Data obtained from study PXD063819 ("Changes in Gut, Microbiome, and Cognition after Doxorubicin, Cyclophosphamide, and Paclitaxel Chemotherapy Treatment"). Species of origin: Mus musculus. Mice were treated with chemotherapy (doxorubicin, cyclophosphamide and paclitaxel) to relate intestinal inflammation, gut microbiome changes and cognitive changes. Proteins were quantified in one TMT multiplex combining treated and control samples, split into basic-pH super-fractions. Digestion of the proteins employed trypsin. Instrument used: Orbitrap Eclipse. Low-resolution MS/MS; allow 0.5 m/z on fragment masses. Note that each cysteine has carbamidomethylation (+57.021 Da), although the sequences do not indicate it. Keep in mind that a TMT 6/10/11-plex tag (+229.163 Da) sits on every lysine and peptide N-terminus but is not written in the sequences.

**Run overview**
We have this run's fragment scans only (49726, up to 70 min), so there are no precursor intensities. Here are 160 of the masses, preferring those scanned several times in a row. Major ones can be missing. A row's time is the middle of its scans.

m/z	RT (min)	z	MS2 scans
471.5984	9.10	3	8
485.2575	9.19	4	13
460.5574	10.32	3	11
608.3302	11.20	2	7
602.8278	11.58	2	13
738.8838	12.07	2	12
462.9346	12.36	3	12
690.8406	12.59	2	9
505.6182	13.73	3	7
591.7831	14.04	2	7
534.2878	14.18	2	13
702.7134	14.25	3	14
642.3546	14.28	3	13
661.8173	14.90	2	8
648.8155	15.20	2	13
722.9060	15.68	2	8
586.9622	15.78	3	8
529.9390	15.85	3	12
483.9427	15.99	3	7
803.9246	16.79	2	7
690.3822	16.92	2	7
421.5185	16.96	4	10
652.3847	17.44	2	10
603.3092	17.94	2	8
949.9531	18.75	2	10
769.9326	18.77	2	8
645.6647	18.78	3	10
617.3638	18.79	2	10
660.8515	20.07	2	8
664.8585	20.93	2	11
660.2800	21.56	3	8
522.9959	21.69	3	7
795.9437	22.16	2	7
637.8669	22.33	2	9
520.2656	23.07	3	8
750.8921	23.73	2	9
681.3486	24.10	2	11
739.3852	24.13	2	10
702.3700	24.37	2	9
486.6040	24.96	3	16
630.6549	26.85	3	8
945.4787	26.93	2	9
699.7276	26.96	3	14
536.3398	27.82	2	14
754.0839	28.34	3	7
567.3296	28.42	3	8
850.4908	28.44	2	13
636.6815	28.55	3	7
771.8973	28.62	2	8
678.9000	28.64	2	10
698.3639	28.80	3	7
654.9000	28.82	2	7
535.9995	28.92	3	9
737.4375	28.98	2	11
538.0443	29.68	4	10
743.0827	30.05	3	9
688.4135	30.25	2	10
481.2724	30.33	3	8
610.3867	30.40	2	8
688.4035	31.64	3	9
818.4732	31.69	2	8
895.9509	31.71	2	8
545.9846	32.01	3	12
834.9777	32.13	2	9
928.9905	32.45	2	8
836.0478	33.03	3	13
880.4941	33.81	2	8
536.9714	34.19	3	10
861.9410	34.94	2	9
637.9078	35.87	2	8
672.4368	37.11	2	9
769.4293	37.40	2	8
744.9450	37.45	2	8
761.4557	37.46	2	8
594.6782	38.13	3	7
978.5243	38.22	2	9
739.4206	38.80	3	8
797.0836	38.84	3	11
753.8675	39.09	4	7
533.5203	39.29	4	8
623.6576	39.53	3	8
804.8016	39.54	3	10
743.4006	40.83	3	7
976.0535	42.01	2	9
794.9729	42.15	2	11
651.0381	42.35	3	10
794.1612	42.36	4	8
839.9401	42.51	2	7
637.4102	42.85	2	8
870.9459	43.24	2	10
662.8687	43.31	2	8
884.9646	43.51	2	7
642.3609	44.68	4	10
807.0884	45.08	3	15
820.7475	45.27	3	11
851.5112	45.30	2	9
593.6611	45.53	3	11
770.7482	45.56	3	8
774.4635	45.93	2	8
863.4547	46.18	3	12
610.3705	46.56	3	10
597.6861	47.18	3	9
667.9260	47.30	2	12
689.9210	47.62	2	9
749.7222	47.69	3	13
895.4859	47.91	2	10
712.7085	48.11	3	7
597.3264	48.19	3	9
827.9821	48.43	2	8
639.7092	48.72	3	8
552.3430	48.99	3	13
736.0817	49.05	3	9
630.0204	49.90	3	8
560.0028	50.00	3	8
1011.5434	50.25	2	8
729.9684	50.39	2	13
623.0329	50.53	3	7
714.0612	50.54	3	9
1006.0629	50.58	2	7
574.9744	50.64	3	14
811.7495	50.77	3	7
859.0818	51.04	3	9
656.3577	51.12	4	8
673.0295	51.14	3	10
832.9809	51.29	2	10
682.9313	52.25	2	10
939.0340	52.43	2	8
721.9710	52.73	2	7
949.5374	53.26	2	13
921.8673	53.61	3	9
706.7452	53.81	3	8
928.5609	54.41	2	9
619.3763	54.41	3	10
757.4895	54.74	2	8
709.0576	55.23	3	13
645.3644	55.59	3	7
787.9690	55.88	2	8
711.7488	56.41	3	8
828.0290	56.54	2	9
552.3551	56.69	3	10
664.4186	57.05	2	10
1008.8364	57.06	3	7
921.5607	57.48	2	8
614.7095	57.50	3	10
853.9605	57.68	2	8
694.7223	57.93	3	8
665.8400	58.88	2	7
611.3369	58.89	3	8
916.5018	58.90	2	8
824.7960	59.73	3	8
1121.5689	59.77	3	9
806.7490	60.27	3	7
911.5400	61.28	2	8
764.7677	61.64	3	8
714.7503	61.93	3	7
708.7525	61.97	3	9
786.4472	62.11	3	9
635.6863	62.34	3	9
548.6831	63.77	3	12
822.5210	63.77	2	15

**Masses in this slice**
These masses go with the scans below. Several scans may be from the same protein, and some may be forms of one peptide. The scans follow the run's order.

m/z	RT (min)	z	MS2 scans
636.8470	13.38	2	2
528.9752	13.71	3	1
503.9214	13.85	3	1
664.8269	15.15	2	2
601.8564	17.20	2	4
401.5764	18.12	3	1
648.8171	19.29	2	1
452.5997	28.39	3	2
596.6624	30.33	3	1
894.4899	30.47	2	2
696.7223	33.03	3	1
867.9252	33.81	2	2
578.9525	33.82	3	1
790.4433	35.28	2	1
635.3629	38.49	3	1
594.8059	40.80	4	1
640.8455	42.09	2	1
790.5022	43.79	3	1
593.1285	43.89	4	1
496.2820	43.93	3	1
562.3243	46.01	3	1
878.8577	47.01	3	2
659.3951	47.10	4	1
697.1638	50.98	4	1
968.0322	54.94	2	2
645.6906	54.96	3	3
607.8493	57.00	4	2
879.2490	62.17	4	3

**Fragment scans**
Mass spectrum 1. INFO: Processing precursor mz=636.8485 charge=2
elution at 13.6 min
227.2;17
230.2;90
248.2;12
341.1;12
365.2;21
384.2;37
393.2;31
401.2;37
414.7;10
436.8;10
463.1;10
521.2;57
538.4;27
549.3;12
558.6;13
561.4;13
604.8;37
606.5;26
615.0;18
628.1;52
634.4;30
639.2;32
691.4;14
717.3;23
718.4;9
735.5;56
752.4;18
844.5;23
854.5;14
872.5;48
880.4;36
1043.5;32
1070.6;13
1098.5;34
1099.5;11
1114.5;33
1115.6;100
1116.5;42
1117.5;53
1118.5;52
Call: YQITHPER - 99%
Protein: Mannose-1-phosphate guanylyltransferase regulatory subunit alpha (Gmppa, Q922H4)
Assigned peaks:
  365.2 a1
  393.2 b1
  401.2 y3
  436.8 b5^2+
  521.2 b2
  538.4 y4
  628.1 precursor-H2O^2+
  634.4 b3
  639.2 y5
  717.3 b4-H2O
  718.4 b4-H2O 13C
  735.5 b4
  752.4 y6
  844.5 a5
  872.5 b5
  880.4 y7
  1070.6 a7
  1098.5 b7
  1099.5 b7 13C

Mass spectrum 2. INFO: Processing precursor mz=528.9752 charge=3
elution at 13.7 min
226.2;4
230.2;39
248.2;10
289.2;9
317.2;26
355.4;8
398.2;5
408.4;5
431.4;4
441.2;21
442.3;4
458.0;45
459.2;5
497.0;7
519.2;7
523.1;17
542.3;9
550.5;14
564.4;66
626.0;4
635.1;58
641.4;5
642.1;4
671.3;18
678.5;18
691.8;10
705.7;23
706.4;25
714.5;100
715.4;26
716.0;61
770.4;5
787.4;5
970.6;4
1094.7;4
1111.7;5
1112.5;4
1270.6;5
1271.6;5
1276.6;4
Call: SPQEVKPGER - 99%
Protein: Disintegrin and metalloproteinase domain-containing protein 17 (Adam17, Q9Z0F8)
Assigned peaks:
  289.2 a1
  317.2 b1
  408.4 y5^2+
  441.2 y4-NH3
  442.3 y4-NH3 13C
  458.0 y6^2+
  523.1 precursor-H2O^3+
  542.3 b3
  564.4 b6^2+
  626.0 y9-H2O^2+
  635.1 y9^2+
  641.4 b8^2+
  671.3 b4
  705.7 b9^2+
  770.4 b5

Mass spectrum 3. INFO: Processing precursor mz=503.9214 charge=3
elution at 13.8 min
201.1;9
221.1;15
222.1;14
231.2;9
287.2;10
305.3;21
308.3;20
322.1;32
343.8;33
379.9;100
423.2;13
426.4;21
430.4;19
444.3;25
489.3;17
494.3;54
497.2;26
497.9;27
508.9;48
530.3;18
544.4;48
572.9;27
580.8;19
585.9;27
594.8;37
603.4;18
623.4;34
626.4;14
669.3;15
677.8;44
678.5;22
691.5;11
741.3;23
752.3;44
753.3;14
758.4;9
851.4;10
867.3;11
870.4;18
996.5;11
Call: GRAEDEEATFR - 99%
Protein: Small integral membrane protein 24 (Smim24, Q0VG18)
Assigned peaks:
  287.2 b1
  305.3 y2-NH3
  322.1 y2
  379.9 b5^2+
  423.2 y3
  444.3 b6^2+
  494.3 y4
  497.9 precursor-H2O^3+
  508.9 b7^2+
  544.4 b8^2+
  585.9 b9-H2O^2+
  594.8 b9^2+
  603.4 y10-H2O^2+
  623.4 y5
  626.4 b4-NH3
  752.3 y6
  753.3 y6 13C
  758.4 b5
  867.3 y7
  996.5 y8

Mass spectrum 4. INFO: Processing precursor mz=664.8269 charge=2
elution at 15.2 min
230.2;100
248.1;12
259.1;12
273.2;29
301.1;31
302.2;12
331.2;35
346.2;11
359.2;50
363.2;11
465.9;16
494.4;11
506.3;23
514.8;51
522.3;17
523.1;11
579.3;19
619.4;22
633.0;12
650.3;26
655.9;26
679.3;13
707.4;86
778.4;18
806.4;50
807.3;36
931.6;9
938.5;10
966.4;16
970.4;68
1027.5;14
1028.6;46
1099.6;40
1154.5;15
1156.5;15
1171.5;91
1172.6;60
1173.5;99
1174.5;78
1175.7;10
Call: EYGAGVCSTR - 99%
Protein: Serine palmitoyltransferase 2 (Sptlc2, P97363)
Assigned peaks:
  259.1 y2-NH3
  331.2 a1
  346.2 y3-NH3
  359.2 b1
  363.2 y3
  522.3 b2
  579.3 b3
  650.3 b4
  655.9 precursor-H2O^2+
  679.3 y6
  707.4 b5
  778.4 a6
  806.4 b6
  938.5 a7
  966.4 b7
  970.4 y9
  1154.5 b9

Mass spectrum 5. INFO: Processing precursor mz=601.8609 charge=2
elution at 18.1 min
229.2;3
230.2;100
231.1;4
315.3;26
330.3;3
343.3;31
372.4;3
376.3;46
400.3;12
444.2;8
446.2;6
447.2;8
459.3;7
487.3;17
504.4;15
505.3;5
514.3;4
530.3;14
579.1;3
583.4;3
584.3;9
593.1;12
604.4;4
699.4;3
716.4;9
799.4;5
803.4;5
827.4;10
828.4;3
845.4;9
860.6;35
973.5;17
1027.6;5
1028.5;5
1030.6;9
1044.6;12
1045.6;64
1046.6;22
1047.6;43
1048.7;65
Call: LGSDPQK - 99%
Protein: Cytosolic non-specific dipeptidase (Cndp2, Q9D1A2)
Assigned peaks:
  315.3 a1
  343.3 b1
  372.4 a2
  376.3 y1
  400.3 b2
  459.3 a3
  487.3 b3
  504.4 y2
  505.3 y2 13C
  583.4 y3-H2O
  584.3 b4-H2O
  593.1 precursor-H2O^2+
  716.4 y4
  799.4 a6
  803.4 y5
  827.4 b6
  828.4 b6 13C
  860.6 y6

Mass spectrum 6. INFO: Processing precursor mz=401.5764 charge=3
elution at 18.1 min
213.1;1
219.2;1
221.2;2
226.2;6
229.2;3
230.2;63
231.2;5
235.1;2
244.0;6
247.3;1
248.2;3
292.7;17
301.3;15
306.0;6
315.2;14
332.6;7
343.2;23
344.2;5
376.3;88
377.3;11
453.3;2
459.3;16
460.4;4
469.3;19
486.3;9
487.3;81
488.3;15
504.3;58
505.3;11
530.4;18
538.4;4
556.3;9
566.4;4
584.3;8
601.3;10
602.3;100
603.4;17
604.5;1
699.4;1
The same neutral mass as scan 5, in a different charge state and at about the same time. Recurring here: that scan's b1, b3, y1 and y2.
Call: LGSDPQK - 99%
Protein: Cytosolic non-specific dipeptidase (Cndp2, Q9D1A2)
Assigned peaks:
  292.7 b4-H2O^2+
  301.3 y3^2+
  315.2 a1
  343.2 b1
  376.3 y1
  377.3 y1 13C
  459.3 a3
  469.3 b3-H2O
  486.3 y2-H2O
  487.3 b3
  488.3 b3 13C
  504.3 y2
  505.3 y2 13C
  584.3 b4-H2O or y3-NH3
  601.3 y3
  602.3 b4
  603.4 b4 13C
  699.4 b5

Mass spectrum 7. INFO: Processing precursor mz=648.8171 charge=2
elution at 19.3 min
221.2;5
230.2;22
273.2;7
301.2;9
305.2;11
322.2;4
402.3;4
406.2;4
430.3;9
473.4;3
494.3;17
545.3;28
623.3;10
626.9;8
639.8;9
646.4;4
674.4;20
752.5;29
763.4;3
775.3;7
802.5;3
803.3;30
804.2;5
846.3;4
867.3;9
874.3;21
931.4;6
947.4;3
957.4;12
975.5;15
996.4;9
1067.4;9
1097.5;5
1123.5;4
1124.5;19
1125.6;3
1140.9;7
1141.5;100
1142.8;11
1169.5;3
Against scan 3, this peptide measures about 213.12 Da lighter. The peaks in common include scan 3's y2, y4, y5, y6, y7 and y8. Shifted by that mass: scan 3's b5 to 545.3 (b3 here).
Call: AEDEEATFR - 99%
Protein: Small integral membrane protein 24 (Smim24, Q0VG18)
Assigned peaks:
  273.2 a1
  301.2 b1
  305.2 y2-NH3
  322.2 y2
  402.3 a2
  406.2 y3-NH3
  430.3 b2
  494.3 y4
  545.3 b3
  623.3 y5
  639.8 precursor-H2O^2+
  646.4 a4
  674.4 b4
  752.5 y6
  775.3 a5
  803.3 b5
  804.2 b5 13C
  846.3 a6
  867.3 y7
  874.3 b6
  957.4 b7-H2O
  975.5 b7
  996.4 y8

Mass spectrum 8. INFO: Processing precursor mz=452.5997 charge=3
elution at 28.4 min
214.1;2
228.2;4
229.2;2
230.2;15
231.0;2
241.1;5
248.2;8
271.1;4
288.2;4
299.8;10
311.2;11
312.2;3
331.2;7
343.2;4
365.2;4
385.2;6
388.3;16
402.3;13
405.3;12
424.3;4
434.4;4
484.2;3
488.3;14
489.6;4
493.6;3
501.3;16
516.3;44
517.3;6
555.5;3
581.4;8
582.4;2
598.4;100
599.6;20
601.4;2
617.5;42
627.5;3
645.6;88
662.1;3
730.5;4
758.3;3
Call: TGQEIPVNLR - 99%
Protein: Cytosolic non-specific dipeptidase (Cndp2, Q9D1A2)
Assigned peaks:
  288.2 y2
  299.8 y5^2+
  331.2 b1
  388.3 b2
  402.3 y3
  488.3 a3
  501.3 y4
  516.3 b3
  517.3 b3 13C
  581.4 y5-NH3
  598.4 y5
  645.6 b4

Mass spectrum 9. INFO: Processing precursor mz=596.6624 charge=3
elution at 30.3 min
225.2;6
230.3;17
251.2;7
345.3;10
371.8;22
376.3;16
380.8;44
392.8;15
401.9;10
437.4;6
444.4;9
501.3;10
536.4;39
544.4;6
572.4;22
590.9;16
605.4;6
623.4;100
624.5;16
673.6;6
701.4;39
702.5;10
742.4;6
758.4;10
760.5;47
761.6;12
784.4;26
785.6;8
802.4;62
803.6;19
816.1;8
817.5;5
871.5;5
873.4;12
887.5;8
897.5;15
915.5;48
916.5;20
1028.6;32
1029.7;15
Call: DVGAETLLHSCK - 99%
Protein: Cytosolic non-specific dipeptidase (Cndp2, Q9D1A2)
Assigned peaks:
  251.2 b3^2+
  345.3 b1
  376.3 y1
  380.8 y4^2+
  392.8 b6-H2O^2+
  401.9 b6^2+
  437.4 y5^2+
  444.4 b2
  501.3 b3
  536.4 y2
  572.4 b4
  590.9 precursor-H2O^3+
  605.4 y3-H2O
  623.4 y3
  624.5 y3 13C
  701.4 b5
  702.5 b5 13C
  742.4 y4-H2O
  760.5 y4
  761.6 y4 13C
  784.4 b6-H2O
  785.6 b6-H2O 13C
  802.4 b6
  803.6 b6 13C
  873.4 y5
  897.5 b7-H2O
  915.5 b7
  916.5 b7 13C
  1028.6 b8
  1029.7 b8 13C

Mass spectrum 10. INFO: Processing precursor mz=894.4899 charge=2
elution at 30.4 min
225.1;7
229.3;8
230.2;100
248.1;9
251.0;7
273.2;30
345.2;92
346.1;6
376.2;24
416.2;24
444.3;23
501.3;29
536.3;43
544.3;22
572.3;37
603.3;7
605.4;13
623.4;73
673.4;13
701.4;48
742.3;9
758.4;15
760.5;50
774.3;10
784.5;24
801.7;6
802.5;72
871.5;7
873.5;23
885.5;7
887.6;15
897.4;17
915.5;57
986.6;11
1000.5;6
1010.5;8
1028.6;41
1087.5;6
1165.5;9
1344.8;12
Same neutral mass as scan 9, at another charge and at about the same time. Shared peaks include that scan's b6, b7, b8, y1, y2, y3, y4 and y5.
Call: DVGAETLLHSCK - 99%
Protein: Cytosolic non-specific dipeptidase (Cndp2, Q9D1A2)
Assigned peaks:
  345.2 b1
  376.2 y1
  416.2 a2
  444.3 b2
  501.3 b3
  536.3 y2
  544.3 a4 or y7^2+
  572.3 b4
  605.4 y3-H2O
  623.4 y3
  673.4 a5
  701.4 b5
  742.3 y4-H2O
  760.5 y4
  784.5 b6-H2O
  802.5 b6
  873.5 y5
  885.5 precursor-H2O^2+
  887.6 a7
  897.4 b7-H2O
  915.5 b7
  986.6 y6
  1000.5 a8
  1010.5 b8-H2O
  1028.6 b8
  1087.5 y7
  1165.5 b9
  1344.8 y10

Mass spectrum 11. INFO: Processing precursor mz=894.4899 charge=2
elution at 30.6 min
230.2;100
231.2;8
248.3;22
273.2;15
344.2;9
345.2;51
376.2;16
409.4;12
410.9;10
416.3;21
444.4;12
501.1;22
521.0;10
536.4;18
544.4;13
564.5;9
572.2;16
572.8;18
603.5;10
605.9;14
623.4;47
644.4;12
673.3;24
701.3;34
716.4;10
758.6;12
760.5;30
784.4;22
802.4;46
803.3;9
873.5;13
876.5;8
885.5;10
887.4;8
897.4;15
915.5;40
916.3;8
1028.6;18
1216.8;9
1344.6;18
Same precursor as scan 10 and at about the same time. Recurring here: that scan's b7, b8, y1, y2, y3, y4, y5 and y10.
Call: DVGAETLLHSCK - 99%
Protein: Cytosolic non-specific dipeptidase (Cndp2, Q9D1A2)
Assigned peaks:
  345.2 b1
  376.2 y1
  416.3 a2
  444.4 b2
  501.1 b3
  536.4 y2
  544.4 y7^2+ or a4
  572.2 b4
  623.4 y3
  644.4 y9^2+
  673.3 a5 or y10^2+
  701.3 b5
  760.5 y4
  784.4 b6-H2O
  802.4 b6
  803.3 b6 13C
  873.5 y5
  885.5 precursor-H2O^2+
  887.4 a7
  897.4 b7-H2O
  915.5 b7
  916.3 b7 13C
  1028.6 b8
  1216.8 y8
  1344.6 y10

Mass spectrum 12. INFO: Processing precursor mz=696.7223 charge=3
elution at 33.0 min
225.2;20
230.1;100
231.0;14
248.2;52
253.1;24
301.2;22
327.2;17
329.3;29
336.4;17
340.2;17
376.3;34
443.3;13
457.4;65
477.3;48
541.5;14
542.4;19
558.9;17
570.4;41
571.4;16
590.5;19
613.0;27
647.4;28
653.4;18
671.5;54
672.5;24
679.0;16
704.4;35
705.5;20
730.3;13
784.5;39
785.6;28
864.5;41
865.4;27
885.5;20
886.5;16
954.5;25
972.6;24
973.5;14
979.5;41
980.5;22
Call: VQITLTSHDCGGLTK - 99%
Protein: Pterin-4-alpha-carbinolamine dehydratase 2 (Pcbd2, Q9CZL5)
Assigned peaks:
  301.2 a1
  329.3 b1
  336.4 b4^2+
  376.3 y1
  457.4 b2
  477.3 y2
  542.4 a3
  558.9 y8^2+
  570.4 b3
  571.4 b3 13C
  590.5 y3
  613.0 b9^2+
  647.4 y4
  671.5 b4
  672.5 b4 13C
  704.4 y5
  705.5 y5 13C
  784.5 b5
  864.5 y6
  865.4 y6 13C
  885.5 b6
  954.5 b7-H2O
  972.6 b7
  973.5 b7 13C
  979.5 y7
  980.5 y7 13C

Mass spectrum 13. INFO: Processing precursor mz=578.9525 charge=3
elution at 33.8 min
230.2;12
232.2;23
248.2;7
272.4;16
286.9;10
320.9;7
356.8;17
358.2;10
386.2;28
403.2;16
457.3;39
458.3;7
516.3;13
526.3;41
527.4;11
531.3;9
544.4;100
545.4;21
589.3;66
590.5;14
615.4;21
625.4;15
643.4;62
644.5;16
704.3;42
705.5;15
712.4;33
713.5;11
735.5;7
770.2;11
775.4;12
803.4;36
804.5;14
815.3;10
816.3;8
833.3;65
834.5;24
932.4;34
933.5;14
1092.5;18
Call: GVASVCVEDWNNR - 99%
Protein: Immunoglobulin heavy constant mu (Ighm, P01872)
Assigned peaks:
  358.2 a2
  386.2 b2
  403.2 y3
  457.3 b3
  458.3 b3 13C
  516.3 b8^2+
  526.3 b4-H2O
  527.4 b4-H2O 13C
  544.4 b4
  545.4 b4 13C
  589.3 y4
  590.5 y4 13C
  615.4 a5
  625.4 b5-H2O
  643.4 b5
  644.5 b5 13C
  704.3 y5
  803.4 b6
  804.5 b6 13C
  815.3 y6-H2O
  833.3 y6
  834.5 y6 13C
  932.4 y7
  933.5 y7 13C
  1092.5 y8

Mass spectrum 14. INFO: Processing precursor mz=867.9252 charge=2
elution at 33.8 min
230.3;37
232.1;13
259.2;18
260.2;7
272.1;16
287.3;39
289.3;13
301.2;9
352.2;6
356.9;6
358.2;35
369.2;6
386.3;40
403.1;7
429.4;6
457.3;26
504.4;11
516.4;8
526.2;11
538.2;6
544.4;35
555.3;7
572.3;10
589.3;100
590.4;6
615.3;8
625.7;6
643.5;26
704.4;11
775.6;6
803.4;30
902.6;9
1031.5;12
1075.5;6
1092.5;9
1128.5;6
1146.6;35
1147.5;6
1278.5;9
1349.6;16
The same neutral mass as scan 13, at another charge and at about the same time. Shared peaks include that scan's b3, b4, b5, b6, y3, y4, y5 and y8.
Call: GVASVCVEDWNNR - 99%
Protein: Immunoglobulin heavy constant mu (Ighm, P01872)
Assigned peaks:
  259.2 a1
  272.1 y2-NH3
  287.3 b1
  289.3 y2
  358.2 a2
  369.2 b2-NH3
  386.3 b2
  403.1 y3
  429.4 a3
  457.3 b3
  516.4 a4
  526.2 b4-H2O
  544.4 b4
  572.3 y4-NH3
  589.3 y4
  590.4 y4 13C
  615.3 a5
  643.5 b5
  704.4 y5
  775.6 a6
  803.4 b6
  902.6 b7
  1031.5 b8
  1075.5 y8-NH3
  1092.5 y8
  1128.5 b9-H2O
  1146.6 b9
  1147.5 b9 13C
  1278.5 y10
  1349.6 y11

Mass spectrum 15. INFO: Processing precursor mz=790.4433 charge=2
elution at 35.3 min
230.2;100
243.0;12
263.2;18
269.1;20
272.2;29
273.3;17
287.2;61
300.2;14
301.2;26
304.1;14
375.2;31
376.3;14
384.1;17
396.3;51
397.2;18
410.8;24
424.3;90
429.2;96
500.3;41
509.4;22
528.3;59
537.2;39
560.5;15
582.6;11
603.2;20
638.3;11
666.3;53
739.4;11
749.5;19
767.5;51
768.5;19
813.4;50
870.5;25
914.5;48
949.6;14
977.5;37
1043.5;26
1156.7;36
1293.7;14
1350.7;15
Call: GHLETPIWIER - 99%
Protein: Neutral alpha-glucosidase AB (Ganab, Q8BHN3)
Assigned peaks:
  287.2 b1
  304.1 y2
  384.1 b5^2+
  396.3 a2
  424.3 b2
  509.4 a3
  537.2 b3
  582.6 b8^2+
  603.2 y4
  638.3 a4
  666.3 b4
  739.4 a5
  749.5 b5-H2O
  767.5 b5
  768.5 b5 13C
  813.4 y6
  914.5 y7
  977.5 b7
  1043.5 y8
  1156.7 y9
  1293.7 y10

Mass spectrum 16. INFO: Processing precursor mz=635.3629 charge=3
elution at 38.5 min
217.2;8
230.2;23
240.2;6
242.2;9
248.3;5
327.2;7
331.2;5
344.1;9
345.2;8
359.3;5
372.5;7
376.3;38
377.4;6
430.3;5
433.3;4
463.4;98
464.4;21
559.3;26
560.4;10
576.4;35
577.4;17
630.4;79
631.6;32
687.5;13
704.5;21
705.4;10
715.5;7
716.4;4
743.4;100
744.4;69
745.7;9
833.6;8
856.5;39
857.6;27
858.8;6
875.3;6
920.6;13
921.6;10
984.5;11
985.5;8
Call: EAEALIQSEQLSK - 99%
Protein: Antiviral innate immune response effector IFIT1 (Ifit1, Q64282)
Assigned peaks:
  331.2 a1
  359.3 b1
  376.3 y1
  377.4 y1 13C
  430.3 b2
  463.4 y2
  464.4 y2 13C
  559.3 b3
  560.4 b3 13C
  576.4 y3
  577.4 y3 13C
  630.4 b4
  631.6 b4 13C
  687.5 y4-NH3
  704.5 y4
  705.4 y4 13C
  715.5 a5
  743.4 b5
  833.6 y5
  856.5 b6
  857.6 b6 13C
  920.6 y6
  984.5 b7
  985.5 b7 13C

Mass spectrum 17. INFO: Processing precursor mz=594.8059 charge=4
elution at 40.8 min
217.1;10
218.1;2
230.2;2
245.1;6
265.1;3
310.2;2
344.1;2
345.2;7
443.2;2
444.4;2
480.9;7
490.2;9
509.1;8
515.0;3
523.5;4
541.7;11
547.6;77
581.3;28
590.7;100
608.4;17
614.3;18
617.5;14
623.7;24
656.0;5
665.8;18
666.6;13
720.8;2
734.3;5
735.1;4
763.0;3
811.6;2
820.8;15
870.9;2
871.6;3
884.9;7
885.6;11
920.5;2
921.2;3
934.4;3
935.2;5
Call: AHPAEM(+15.99)PKEDSTTFANR - 85% or other - 15%
Protein: LIM domain only 7 (Lmo7, A0AAQ4VMW3)
Assigned peaks:
  490.2 b7^2+ or y4-NH3
  608.4 y5
  884.9 b12^2+

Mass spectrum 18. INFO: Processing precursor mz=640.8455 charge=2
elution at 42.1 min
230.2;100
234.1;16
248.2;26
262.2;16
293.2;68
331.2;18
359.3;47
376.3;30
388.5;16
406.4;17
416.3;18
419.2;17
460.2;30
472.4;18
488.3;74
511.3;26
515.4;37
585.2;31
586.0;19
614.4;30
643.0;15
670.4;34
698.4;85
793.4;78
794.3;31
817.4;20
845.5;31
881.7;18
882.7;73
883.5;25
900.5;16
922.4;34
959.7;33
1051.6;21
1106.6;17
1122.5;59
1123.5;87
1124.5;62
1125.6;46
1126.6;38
Call: EEPLFNFR - 99%
Protein: Gem-associated protein 5 (Gemin5, Q8BX17)
Assigned peaks:
  331.2 a1
  359.3 b1
  419.2 y3-NH3
  460.2 a2
  488.3 b2
  585.2 b3
  698.4 b4
  793.4 y6
  794.3 y6 13C
  845.5 b5
  922.4 y7
  959.7 b6
  1106.6 b7

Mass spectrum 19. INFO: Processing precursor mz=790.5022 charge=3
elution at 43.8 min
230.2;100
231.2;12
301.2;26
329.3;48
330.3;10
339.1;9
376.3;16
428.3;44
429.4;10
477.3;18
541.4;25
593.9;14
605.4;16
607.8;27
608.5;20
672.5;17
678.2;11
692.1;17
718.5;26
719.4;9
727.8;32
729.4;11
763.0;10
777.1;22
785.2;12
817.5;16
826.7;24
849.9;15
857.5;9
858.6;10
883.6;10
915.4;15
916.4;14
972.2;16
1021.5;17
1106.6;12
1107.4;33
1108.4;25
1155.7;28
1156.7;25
Call: VVIMGAGKPAAVVLQTK - 99%
Protein: Neutral alpha-glucosidase AB (Ganab, Q8BHN3)
Assigned peaks:
  301.2 a1
  329.3 b1
  376.3 y1
  428.3 b2
  429.4 b2 13C
  477.3 y2
  541.4 b3
  605.4 y3
  607.8 b8^2+
  672.5 b4
  692.1 b10^2+
  718.5 y4
  719.4 y4 13C
  727.8 b11^2+
  729.4 b5
  777.1 b12^2+
  817.5 y5
  826.7 b13^2+
  849.9 y13^2+
  857.5 b7
  915.4 y14^2+
  1021.5 y16^2+
  1155.7 y9
  1156.7 y9 13C

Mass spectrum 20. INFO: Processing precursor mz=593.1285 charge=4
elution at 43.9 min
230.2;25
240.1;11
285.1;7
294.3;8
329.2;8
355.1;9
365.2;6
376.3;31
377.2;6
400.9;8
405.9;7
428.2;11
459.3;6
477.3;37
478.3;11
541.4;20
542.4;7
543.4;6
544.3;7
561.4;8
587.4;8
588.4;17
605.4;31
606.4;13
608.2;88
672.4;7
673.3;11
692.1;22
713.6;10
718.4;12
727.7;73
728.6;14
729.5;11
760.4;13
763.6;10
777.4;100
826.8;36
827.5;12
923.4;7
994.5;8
The same neutral mass as scan 19, in a different charge state and at about the same time. Recurring here: scan 19's b10^2+, b11^2+, b12^2+, b13^2+, y1, y2, y3 and y4.
Call: VVIMGAGKPAAVVLQTK - 99%
Protein: Neutral alpha-glucosidase AB (Ganab, Q8BHN3)
Assigned peaks:
  329.2 b1
  365.2 b5^2+
  376.3 y1
  377.2 y1 13C
  428.2 b2
  459.3 y2-H2O
  477.3 y2
  478.3 y2 13C
  541.4 b3
  542.4 b3 13C
  587.4 y3-H2O
  605.4 y3
  606.4 y3 13C
  608.2 b8^2+
  672.4 b4
  692.1 b10^2+
  718.4 y4
  727.7 b11^2+
  777.4 b12^2+
  826.8 b13^2+

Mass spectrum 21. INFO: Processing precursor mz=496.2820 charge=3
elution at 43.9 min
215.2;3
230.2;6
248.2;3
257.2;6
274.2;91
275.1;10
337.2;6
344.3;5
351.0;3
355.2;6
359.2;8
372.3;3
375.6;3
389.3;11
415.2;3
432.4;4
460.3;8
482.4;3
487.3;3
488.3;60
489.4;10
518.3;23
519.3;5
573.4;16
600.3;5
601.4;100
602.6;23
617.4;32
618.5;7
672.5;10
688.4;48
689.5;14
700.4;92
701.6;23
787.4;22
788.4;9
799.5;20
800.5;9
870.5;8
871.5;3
Call: EELVVAVEDVR - 99%
Protein: Catenin alpha-1 (Ctnna1, P26231)
Assigned peaks:
  257.2 y2-NH3
  274.2 y2
  359.2 b1
  372.3 y3-NH3
  389.3 y3
  460.3 a2
  488.3 b2
  489.4 b2 13C
  518.3 y4
  519.3 y4 13C
  573.4 a3
  600.3 y5-NH3
  601.4 b3
  602.6 b3 13C
  617.4 y5
  618.5 y5 13C
  672.5 a4
  688.4 y6
  689.5 y6 13C
  700.4 b4
  701.6 b4 13C
  787.4 y7
  788.4 y7 13C
  799.5 b5
  800.5 b5 13C
  870.5 b6
  871.5 b6 13C

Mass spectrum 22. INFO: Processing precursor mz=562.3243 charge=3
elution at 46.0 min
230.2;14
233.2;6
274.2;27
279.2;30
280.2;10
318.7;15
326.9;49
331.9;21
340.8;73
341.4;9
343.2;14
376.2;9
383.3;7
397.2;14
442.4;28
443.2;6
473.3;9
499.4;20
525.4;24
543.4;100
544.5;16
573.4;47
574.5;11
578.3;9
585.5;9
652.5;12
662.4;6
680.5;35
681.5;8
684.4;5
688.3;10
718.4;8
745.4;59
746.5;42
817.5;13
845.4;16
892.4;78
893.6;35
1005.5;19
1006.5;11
Call: LVTHLFGDGLEVR - 99%
Protein: Phenylalanine--tRNA ligase, mitochondrial (Fars2, Q99M01)
Assigned peaks:
  274.2 y2
  340.8 b4^2+
  343.2 b1
  397.2 b5^2+
  442.4 b2
  443.2 b2 13C
  499.4 b7^2+
  525.4 b3-H2O
  543.4 b3
  544.5 b3 13C
  573.4 y5
  574.5 y5 13C
  585.5 b9^2+
  652.5 a4
  662.4 b4-H2O
  680.5 b4
  681.5 b4 13C
  688.3 y6
  745.4 y7
  892.4 y8
  893.6 y8 13C
  1005.5 y9
  1006.5 y9 13C

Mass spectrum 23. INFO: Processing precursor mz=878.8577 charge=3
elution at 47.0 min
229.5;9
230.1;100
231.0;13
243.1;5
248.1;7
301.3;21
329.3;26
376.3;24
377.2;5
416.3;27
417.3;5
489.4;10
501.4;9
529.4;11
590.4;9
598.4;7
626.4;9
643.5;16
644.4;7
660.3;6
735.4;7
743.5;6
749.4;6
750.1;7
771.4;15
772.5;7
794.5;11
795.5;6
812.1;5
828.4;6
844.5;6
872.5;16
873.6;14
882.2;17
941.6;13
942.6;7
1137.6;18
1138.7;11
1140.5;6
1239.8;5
Call: VSINQTPGNKPVFGFTIK - 99%
Protein: LIM domain only 7 (Lmo7, A0AAQ4VMW3)
Assigned peaks:
  301.3 a1
  329.3 b1
  376.3 y1
  377.2 y1 13C
  416.3 b2
  417.3 b2 13C
  489.4 y2
  501.4 a3
  529.4 b3
  590.4 y3
  626.4 b4-NH3
  643.5 b4
  644.4 b4 13C
  743.5 a5
  749.4 b10^2+
  771.4 b5
  772.5 b5 13C
  794.5 y5
  795.5 y5 13C
  844.5 a6
  872.5 b6
  882.2 y12^2+
  941.6 y6
  942.6 y6 13C
  1137.6 y8
  1138.7 y8 13C
  1140.5 b9

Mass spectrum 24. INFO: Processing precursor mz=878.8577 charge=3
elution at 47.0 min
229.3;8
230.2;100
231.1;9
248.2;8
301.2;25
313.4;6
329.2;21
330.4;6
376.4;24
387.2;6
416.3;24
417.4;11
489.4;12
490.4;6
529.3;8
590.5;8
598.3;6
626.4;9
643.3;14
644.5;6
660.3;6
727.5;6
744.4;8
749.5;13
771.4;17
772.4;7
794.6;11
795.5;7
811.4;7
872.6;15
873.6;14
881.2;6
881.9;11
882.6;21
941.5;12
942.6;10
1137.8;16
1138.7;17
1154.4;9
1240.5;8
Same precursor as scan 23 and at about the same time. The peaks in common include that scan's b10^2+, y1, y2, y3, y5, y6, y8 and y12^2+.
Call: VSINQTPGNKPVFGFTIK - 99%
Protein: LIM domain only 7 (Lmo7, A0AAQ4VMW3)
Assigned peaks:
  301.2 a1
  329.2 b1
  376.4 y1
  416.3 b2
  489.4 y2
  529.3 b3
  590.5 y3
  626.4 b4-NH3
  643.3 b4
  644.5 b4 13C
  749.5 b10^2+
  771.4 b5
  772.4 b5 13C
  794.6 y5
  795.5 y5 13C
  872.6 b6
  881.9 y12^2+
  941.5 y6
  1137.8 y8

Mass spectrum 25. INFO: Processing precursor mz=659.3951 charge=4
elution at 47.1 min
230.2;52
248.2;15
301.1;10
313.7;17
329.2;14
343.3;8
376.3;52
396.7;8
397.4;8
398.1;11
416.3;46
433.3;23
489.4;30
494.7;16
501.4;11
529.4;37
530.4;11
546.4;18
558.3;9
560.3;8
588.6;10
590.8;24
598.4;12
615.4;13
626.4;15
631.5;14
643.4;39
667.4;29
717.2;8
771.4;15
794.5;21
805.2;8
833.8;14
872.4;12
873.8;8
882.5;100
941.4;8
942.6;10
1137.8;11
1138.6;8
Same neutral mass as scan 23, at another charge and at about the same time. Shared peaks include scan 23's b4, b5, b6, y1, y2, y5, y8 and y12^2+.
Call: VSINQTPGNKPVFGFTIK - 99%
Protein: LIM domain only 7 (Lmo7, A0AAQ4VMW3)
Assigned peaks:
  329.2 b1
  376.3 y1
  416.3 b2
  489.4 y2
  501.4 a3
  529.4 b3
  530.4 b3 13C
  560.3 y8-H2O^2+
  588.6 y12^3+
  626.4 b4-NH3
  643.4 b4
  771.4 b5
  794.5 y5
  805.2 y10^2+
  833.8 y11^2+
  872.4 b6
  873.8 y12-NH3^2+
  882.5 y12^2+
  1137.8 y8
  1138.6 y8 13C

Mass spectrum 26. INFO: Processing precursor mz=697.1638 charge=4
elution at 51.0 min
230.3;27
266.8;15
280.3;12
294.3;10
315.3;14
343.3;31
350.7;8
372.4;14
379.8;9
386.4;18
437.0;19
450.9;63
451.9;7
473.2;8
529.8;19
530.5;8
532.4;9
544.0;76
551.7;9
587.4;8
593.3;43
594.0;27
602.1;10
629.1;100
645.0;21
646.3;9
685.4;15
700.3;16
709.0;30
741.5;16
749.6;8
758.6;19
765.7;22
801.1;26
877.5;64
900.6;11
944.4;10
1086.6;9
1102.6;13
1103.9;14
Call: KLAEWVAIQSVSAWPEKR - 99%
Protein: Cytosolic non-specific dipeptidase (Cndp2, Q9D1A2)
Assigned peaks:
  266.8 y2^2+
  294.3 b1^2+
  350.7 b2^2+
  379.8 y4^2+
  386.4 b3^2+
  450.9 b4^2+
  532.4 y2
  544.0 b5^2+
  551.7 y7^2+
  587.4 b1
  593.3 b6^2+
  629.1 b7^2+
  645.0 y9^2+
  685.4 b8^2+
  709.0 y10^2+
  741.5 y4-NH3
  749.6 b9^2+
  758.6 y4
  765.7 y11^2+
  801.1 y12^2+
  877.5 b12-H2O^2+ or b12-NH3^2+
  900.6 b4
  944.4 y5
  1086.6 b5
  1102.6 y7

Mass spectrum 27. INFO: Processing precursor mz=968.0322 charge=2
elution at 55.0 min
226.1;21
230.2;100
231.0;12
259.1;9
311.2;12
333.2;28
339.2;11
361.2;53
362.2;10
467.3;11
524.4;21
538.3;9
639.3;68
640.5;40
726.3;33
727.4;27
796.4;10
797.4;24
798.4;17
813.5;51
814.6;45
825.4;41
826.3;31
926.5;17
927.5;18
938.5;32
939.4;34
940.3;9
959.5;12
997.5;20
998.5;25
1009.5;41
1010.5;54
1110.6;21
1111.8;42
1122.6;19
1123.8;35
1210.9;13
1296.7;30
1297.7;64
Call: MYDSVLALPGALQATR - 99%
Protein: Claudin-7 (Cldn7, Q9Z261)
Assigned peaks:
  259.1 y2-NH3
  333.2 a1
  361.2 b1
  362.2 b1 13C
  524.4 b2
  639.3 b3
  726.3 b4
  796.4 y8-NH3
  797.4 a5
  813.5 y8
  825.4 b5
  926.5 y9
  938.5 b6
  997.5 y10
  1009.5 b7
  1110.6 y11
  1122.6 b8
  1296.7 y13

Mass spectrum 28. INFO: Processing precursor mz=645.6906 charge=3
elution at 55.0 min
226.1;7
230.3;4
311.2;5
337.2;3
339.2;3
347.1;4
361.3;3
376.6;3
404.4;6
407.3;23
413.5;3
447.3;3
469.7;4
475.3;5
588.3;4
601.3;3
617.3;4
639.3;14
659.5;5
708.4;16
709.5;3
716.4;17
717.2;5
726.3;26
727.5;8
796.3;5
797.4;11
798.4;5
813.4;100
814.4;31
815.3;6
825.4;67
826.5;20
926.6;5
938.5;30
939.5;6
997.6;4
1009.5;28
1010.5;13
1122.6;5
Same neutral mass as scan 27, in a different charge state and at about the same time. The peaks in common include scan 27's b4, b5, b6, b7, b8, y8, y9 and y10.
Call: MYDSVLALPGALQATR - 99%
Protein: Claudin-7 (Cldn7, Q9Z261)
Assigned peaks:
  347.1 y3
  361.3 b1
  407.3 y8^2+
  475.3 y4
  588.3 y5
  601.3 b9-H2O^2+
  639.3 b3
  659.5 y6
  708.4 b4-H2O
  709.5 b4-H2O 13C
  716.4 y7
  717.2 y7 13C
  726.3 b4
  727.5 b4 13C
  797.4 a5
  813.4 y8
  814.4 y8 13C
  825.4 b5
  826.5 b5 13C
  926.6 y9
  938.5 b6
  939.5 b6 13C
  997.6 y10
  1009.5 b7
  1010.5 b7 13C
  1122.6 b8

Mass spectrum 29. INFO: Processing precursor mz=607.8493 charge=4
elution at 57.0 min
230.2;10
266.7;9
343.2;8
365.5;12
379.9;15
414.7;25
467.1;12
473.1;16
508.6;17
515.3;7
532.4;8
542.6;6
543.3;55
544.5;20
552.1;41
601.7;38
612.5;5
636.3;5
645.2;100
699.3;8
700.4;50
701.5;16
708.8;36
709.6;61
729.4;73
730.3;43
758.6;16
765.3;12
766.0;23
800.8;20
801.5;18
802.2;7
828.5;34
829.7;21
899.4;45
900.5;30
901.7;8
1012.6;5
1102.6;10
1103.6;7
Relative to scan 26, the neutral mass is about 357.26 Da lighter. Shared peaks include that scan's y4, y4^2+, y7, y7^2+, y9^2+, y10^2+, y11^2+ and y12^2+. Moved by the same mass, divided by the ion's charge: that scan's b4 to 543.3 (b3 here), b5 to 729.4 (b4 here), b5^2+ to 365.5 (b4^2+ here).
Call: LAEWVAIQSVSAWPEKR - 99%
Protein: Cytosolic non-specific dipeptidase (Cndp2, Q9D1A2)
Assigned peaks:
  266.7 y2^2+
  343.2 b1
  365.5 b4^2+
  379.9 y4^2+
  473.1 y5^2+ or y10^3+
  508.6 y6^2+
  532.4 y2
  543.3 b3
  544.5 b3 13C
  552.1 y7^2+
  601.7 y8^2+
  645.2 y9^2+
  708.8 y10^2+
  729.4 b4
  730.3 b4 13C
  758.6 y4
  765.3 y11^2+
  800.8 y12^2+
  828.5 b5
  899.4 b6
  900.5 b6 13C
  1012.6 b7
  1102.6 y7
  1103.6 y7 13C

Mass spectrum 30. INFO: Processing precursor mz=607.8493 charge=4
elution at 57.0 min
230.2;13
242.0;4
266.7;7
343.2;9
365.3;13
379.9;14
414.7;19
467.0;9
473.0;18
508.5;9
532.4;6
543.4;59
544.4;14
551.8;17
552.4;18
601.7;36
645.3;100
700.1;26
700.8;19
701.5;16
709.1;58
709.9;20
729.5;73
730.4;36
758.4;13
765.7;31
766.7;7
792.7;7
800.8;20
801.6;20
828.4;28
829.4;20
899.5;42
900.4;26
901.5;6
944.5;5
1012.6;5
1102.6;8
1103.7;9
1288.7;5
The same precursor as scan 29 and at about the same time. The peaks in common include scan 29's y6^2+, y7, y7^2+, y8^2+, y9^2+, y10^2+, y11^2+ and y12^2+.
Call: LAEWVAIQSVSAWPEKR - 99%
Protein: Cytosolic non-specific dipeptidase (Cndp2, Q9D1A2)
Assigned peaks:
  266.7 y2^2+
  343.2 b1
  365.3 b4^2+
  379.9 y4^2+
  473.0 y5^2+ or y10^3+
  508.5 y6^2+
  532.4 y2
  543.4 b3
  544.4 b3 13C
  551.8 y7^2+
  601.7 y8^2+
  645.3 y9^2+
  700.1 y10-H2O^2+
  701.5 a4
  709.1 y10^2+
  729.5 b4
  730.4 b4 13C
  758.4 y4
  765.7 y11^2+
  800.8 y12^2+
  828.4 b5
  899.5 b6
  900.4 b6 13C
  944.5 y5
  1012.6 b7
  1102.6 y7
  1288.7 y9

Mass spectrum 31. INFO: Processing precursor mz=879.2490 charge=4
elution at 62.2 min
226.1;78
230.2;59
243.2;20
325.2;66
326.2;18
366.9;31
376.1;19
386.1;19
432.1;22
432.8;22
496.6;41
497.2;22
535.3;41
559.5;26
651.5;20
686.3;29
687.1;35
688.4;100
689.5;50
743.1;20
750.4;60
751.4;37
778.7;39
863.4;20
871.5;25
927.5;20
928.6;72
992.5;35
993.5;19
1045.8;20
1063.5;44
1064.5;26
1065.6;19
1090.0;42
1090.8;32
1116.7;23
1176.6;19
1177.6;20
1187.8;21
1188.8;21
Call: M(+15.99)SASQLEALCPQVINAALALAAKPQSK - 99%
Protein: Catenin alpha-1 (Ctnna1, P26231)
Assigned peaks:
  376.1 y1 or b5^2+
  535.3 b3
  688.4 y4
  689.5 y4 13C
  743.1 y10^2+
  750.4 b5
  751.4 b5 13C
  778.7 y11^2+
  863.4 b6
  871.5 y13^2+
  927.5 y14^2+
  992.5 b7
  993.5 b7 13C
  1045.8 y5
  1063.5 b8
  1064.5 b8 13C
  1090.0 y17^2+
  1116.7 y6
  1176.6 b9
  1187.8 y7

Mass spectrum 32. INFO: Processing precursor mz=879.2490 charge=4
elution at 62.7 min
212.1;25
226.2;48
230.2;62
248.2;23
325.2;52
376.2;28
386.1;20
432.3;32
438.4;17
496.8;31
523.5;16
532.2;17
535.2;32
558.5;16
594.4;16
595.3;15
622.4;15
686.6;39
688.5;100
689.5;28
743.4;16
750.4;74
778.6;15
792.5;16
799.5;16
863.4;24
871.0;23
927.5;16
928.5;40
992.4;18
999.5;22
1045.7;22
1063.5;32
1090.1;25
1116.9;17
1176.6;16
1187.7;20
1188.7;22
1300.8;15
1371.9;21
The same precursor as scan 31. Recurring here: that scan's b9, y4, y5, y6, y7, y11^2+, y14^2+ and y17^2+.
Call: M(+15.99)SASQLEALCPQVINAALALAAKPQSK - 99%
Protein: Catenin alpha-1 (Ctnna1, P26231)
Assigned peaks:
  376.2 y1
  432.3 b6^2+
  496.8 b7^2+
  523.5 y5^2+
  535.2 b3
  594.4 y7^2+ or a4
  622.4 b4
  686.6 y9^2+
  688.5 y4
  689.5 y4 13C
  750.4 b5
  778.6 y11^2+
  863.4 b6
  871.0 y13^2+
  927.5 y14^2+
  992.4 b7
  1045.7 y5
  1063.5 b8
  1090.1 y17^2+
  1116.9 y6
  1176.6 b9
  1187.7 y7
  1300.8 y8
  1371.9 y9

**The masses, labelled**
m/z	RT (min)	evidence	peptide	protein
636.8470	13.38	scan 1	YQITHPER	Gmppa
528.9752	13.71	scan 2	SPQEVKPGER	Adam17
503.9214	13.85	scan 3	GRAEDEEATFR	Smim24
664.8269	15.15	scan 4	EYGAGVCSTR	Sptlc2
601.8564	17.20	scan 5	LGSDPQK	Cndp2
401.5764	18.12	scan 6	LGSDPQK	Cndp2
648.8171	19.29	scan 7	AEDEEATFR	Smim24
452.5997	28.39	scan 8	TGQEIPVNLR	Cndp2
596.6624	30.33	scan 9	DVGAETLLHSCK	Cndp2
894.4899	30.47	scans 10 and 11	DVGAETLLHSCK	Cndp2
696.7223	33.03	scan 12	VQITLTSHDCGGLTK	Pcbd2
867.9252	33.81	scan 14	GVASVCVEDWNNR	Ighm
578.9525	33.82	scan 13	GVASVCVEDWNNR	Ighm
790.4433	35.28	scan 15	GHLETPIWIER	Ganab
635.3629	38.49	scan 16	EAEALIQSEQLSK	Ifit1
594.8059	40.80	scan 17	AHPAEM(+15.99)PKEDSTTFANR	Lmo7
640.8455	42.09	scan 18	EEPLFNFR	Gemin5
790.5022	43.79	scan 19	VVIMGAGKPAAVVLQTK	Ganab
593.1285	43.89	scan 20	VVIMGAGKPAAVVLQTK	Ganab
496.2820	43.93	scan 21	EELVVAVEDVR	Ctnna1
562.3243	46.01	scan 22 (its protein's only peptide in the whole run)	LVTHLFGDGLEVR	Fars2 (rests on one peptide)
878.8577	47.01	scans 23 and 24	VSINQTPGNKPVFGFTIK	Lmo7
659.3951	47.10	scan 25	VSINQTPGNKPVFGFTIK	Lmo7
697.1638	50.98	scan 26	KLAEWVAIQSVSAWPEKR	Cndp2
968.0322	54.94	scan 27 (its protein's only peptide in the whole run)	MYDSVLALPGALQATR	Cldn7 (rests on one peptide)
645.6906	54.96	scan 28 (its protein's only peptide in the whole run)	MYDSVLALPGALQATR	Cldn7 (rests on one peptide)
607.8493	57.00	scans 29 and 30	LAEWVAIQSVSAWPEKR	Cndp2
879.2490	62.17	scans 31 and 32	M(+15.99)SASQLEALCPQVINAALALAAKPQSK	Ctnna1

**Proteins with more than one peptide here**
- Scans 3 and 7: 2 peptides of Small integral membrane protein 24 (Smim24, Q0VG18). These scans cover residues 59-69 of its 120 residues.
- Scans 5, 6, 8, 9, 10, 11, 26, 29 and 30: 5 peptides of Cytosolic non-specific dipeptidase (Cndp2, Q9D1A2). These scans cover residues 21-38, 85-91, 150-159 and 290-301 of its 475 residues.
- Scans 15, 19 and 20: 2 peptides of Neutral alpha-glucosidase AB (Ganab, Q8BHN3). These scans cover residues 881-908 of its 944 residues.
- Scans 17, 23, 24 and 25: 2 peptides of LIM domain only 7 (Lmo7, A0AAQ4VMW3). These scans cover residues 783-799 and 1037-1054 of its 1713 residues.
- Scans 21, 31 and 32: 2 peptides of Catenin alpha-1 (Ctnna1, P26231). These scans cover residues 88-98 and 452-478 of its 906 residues.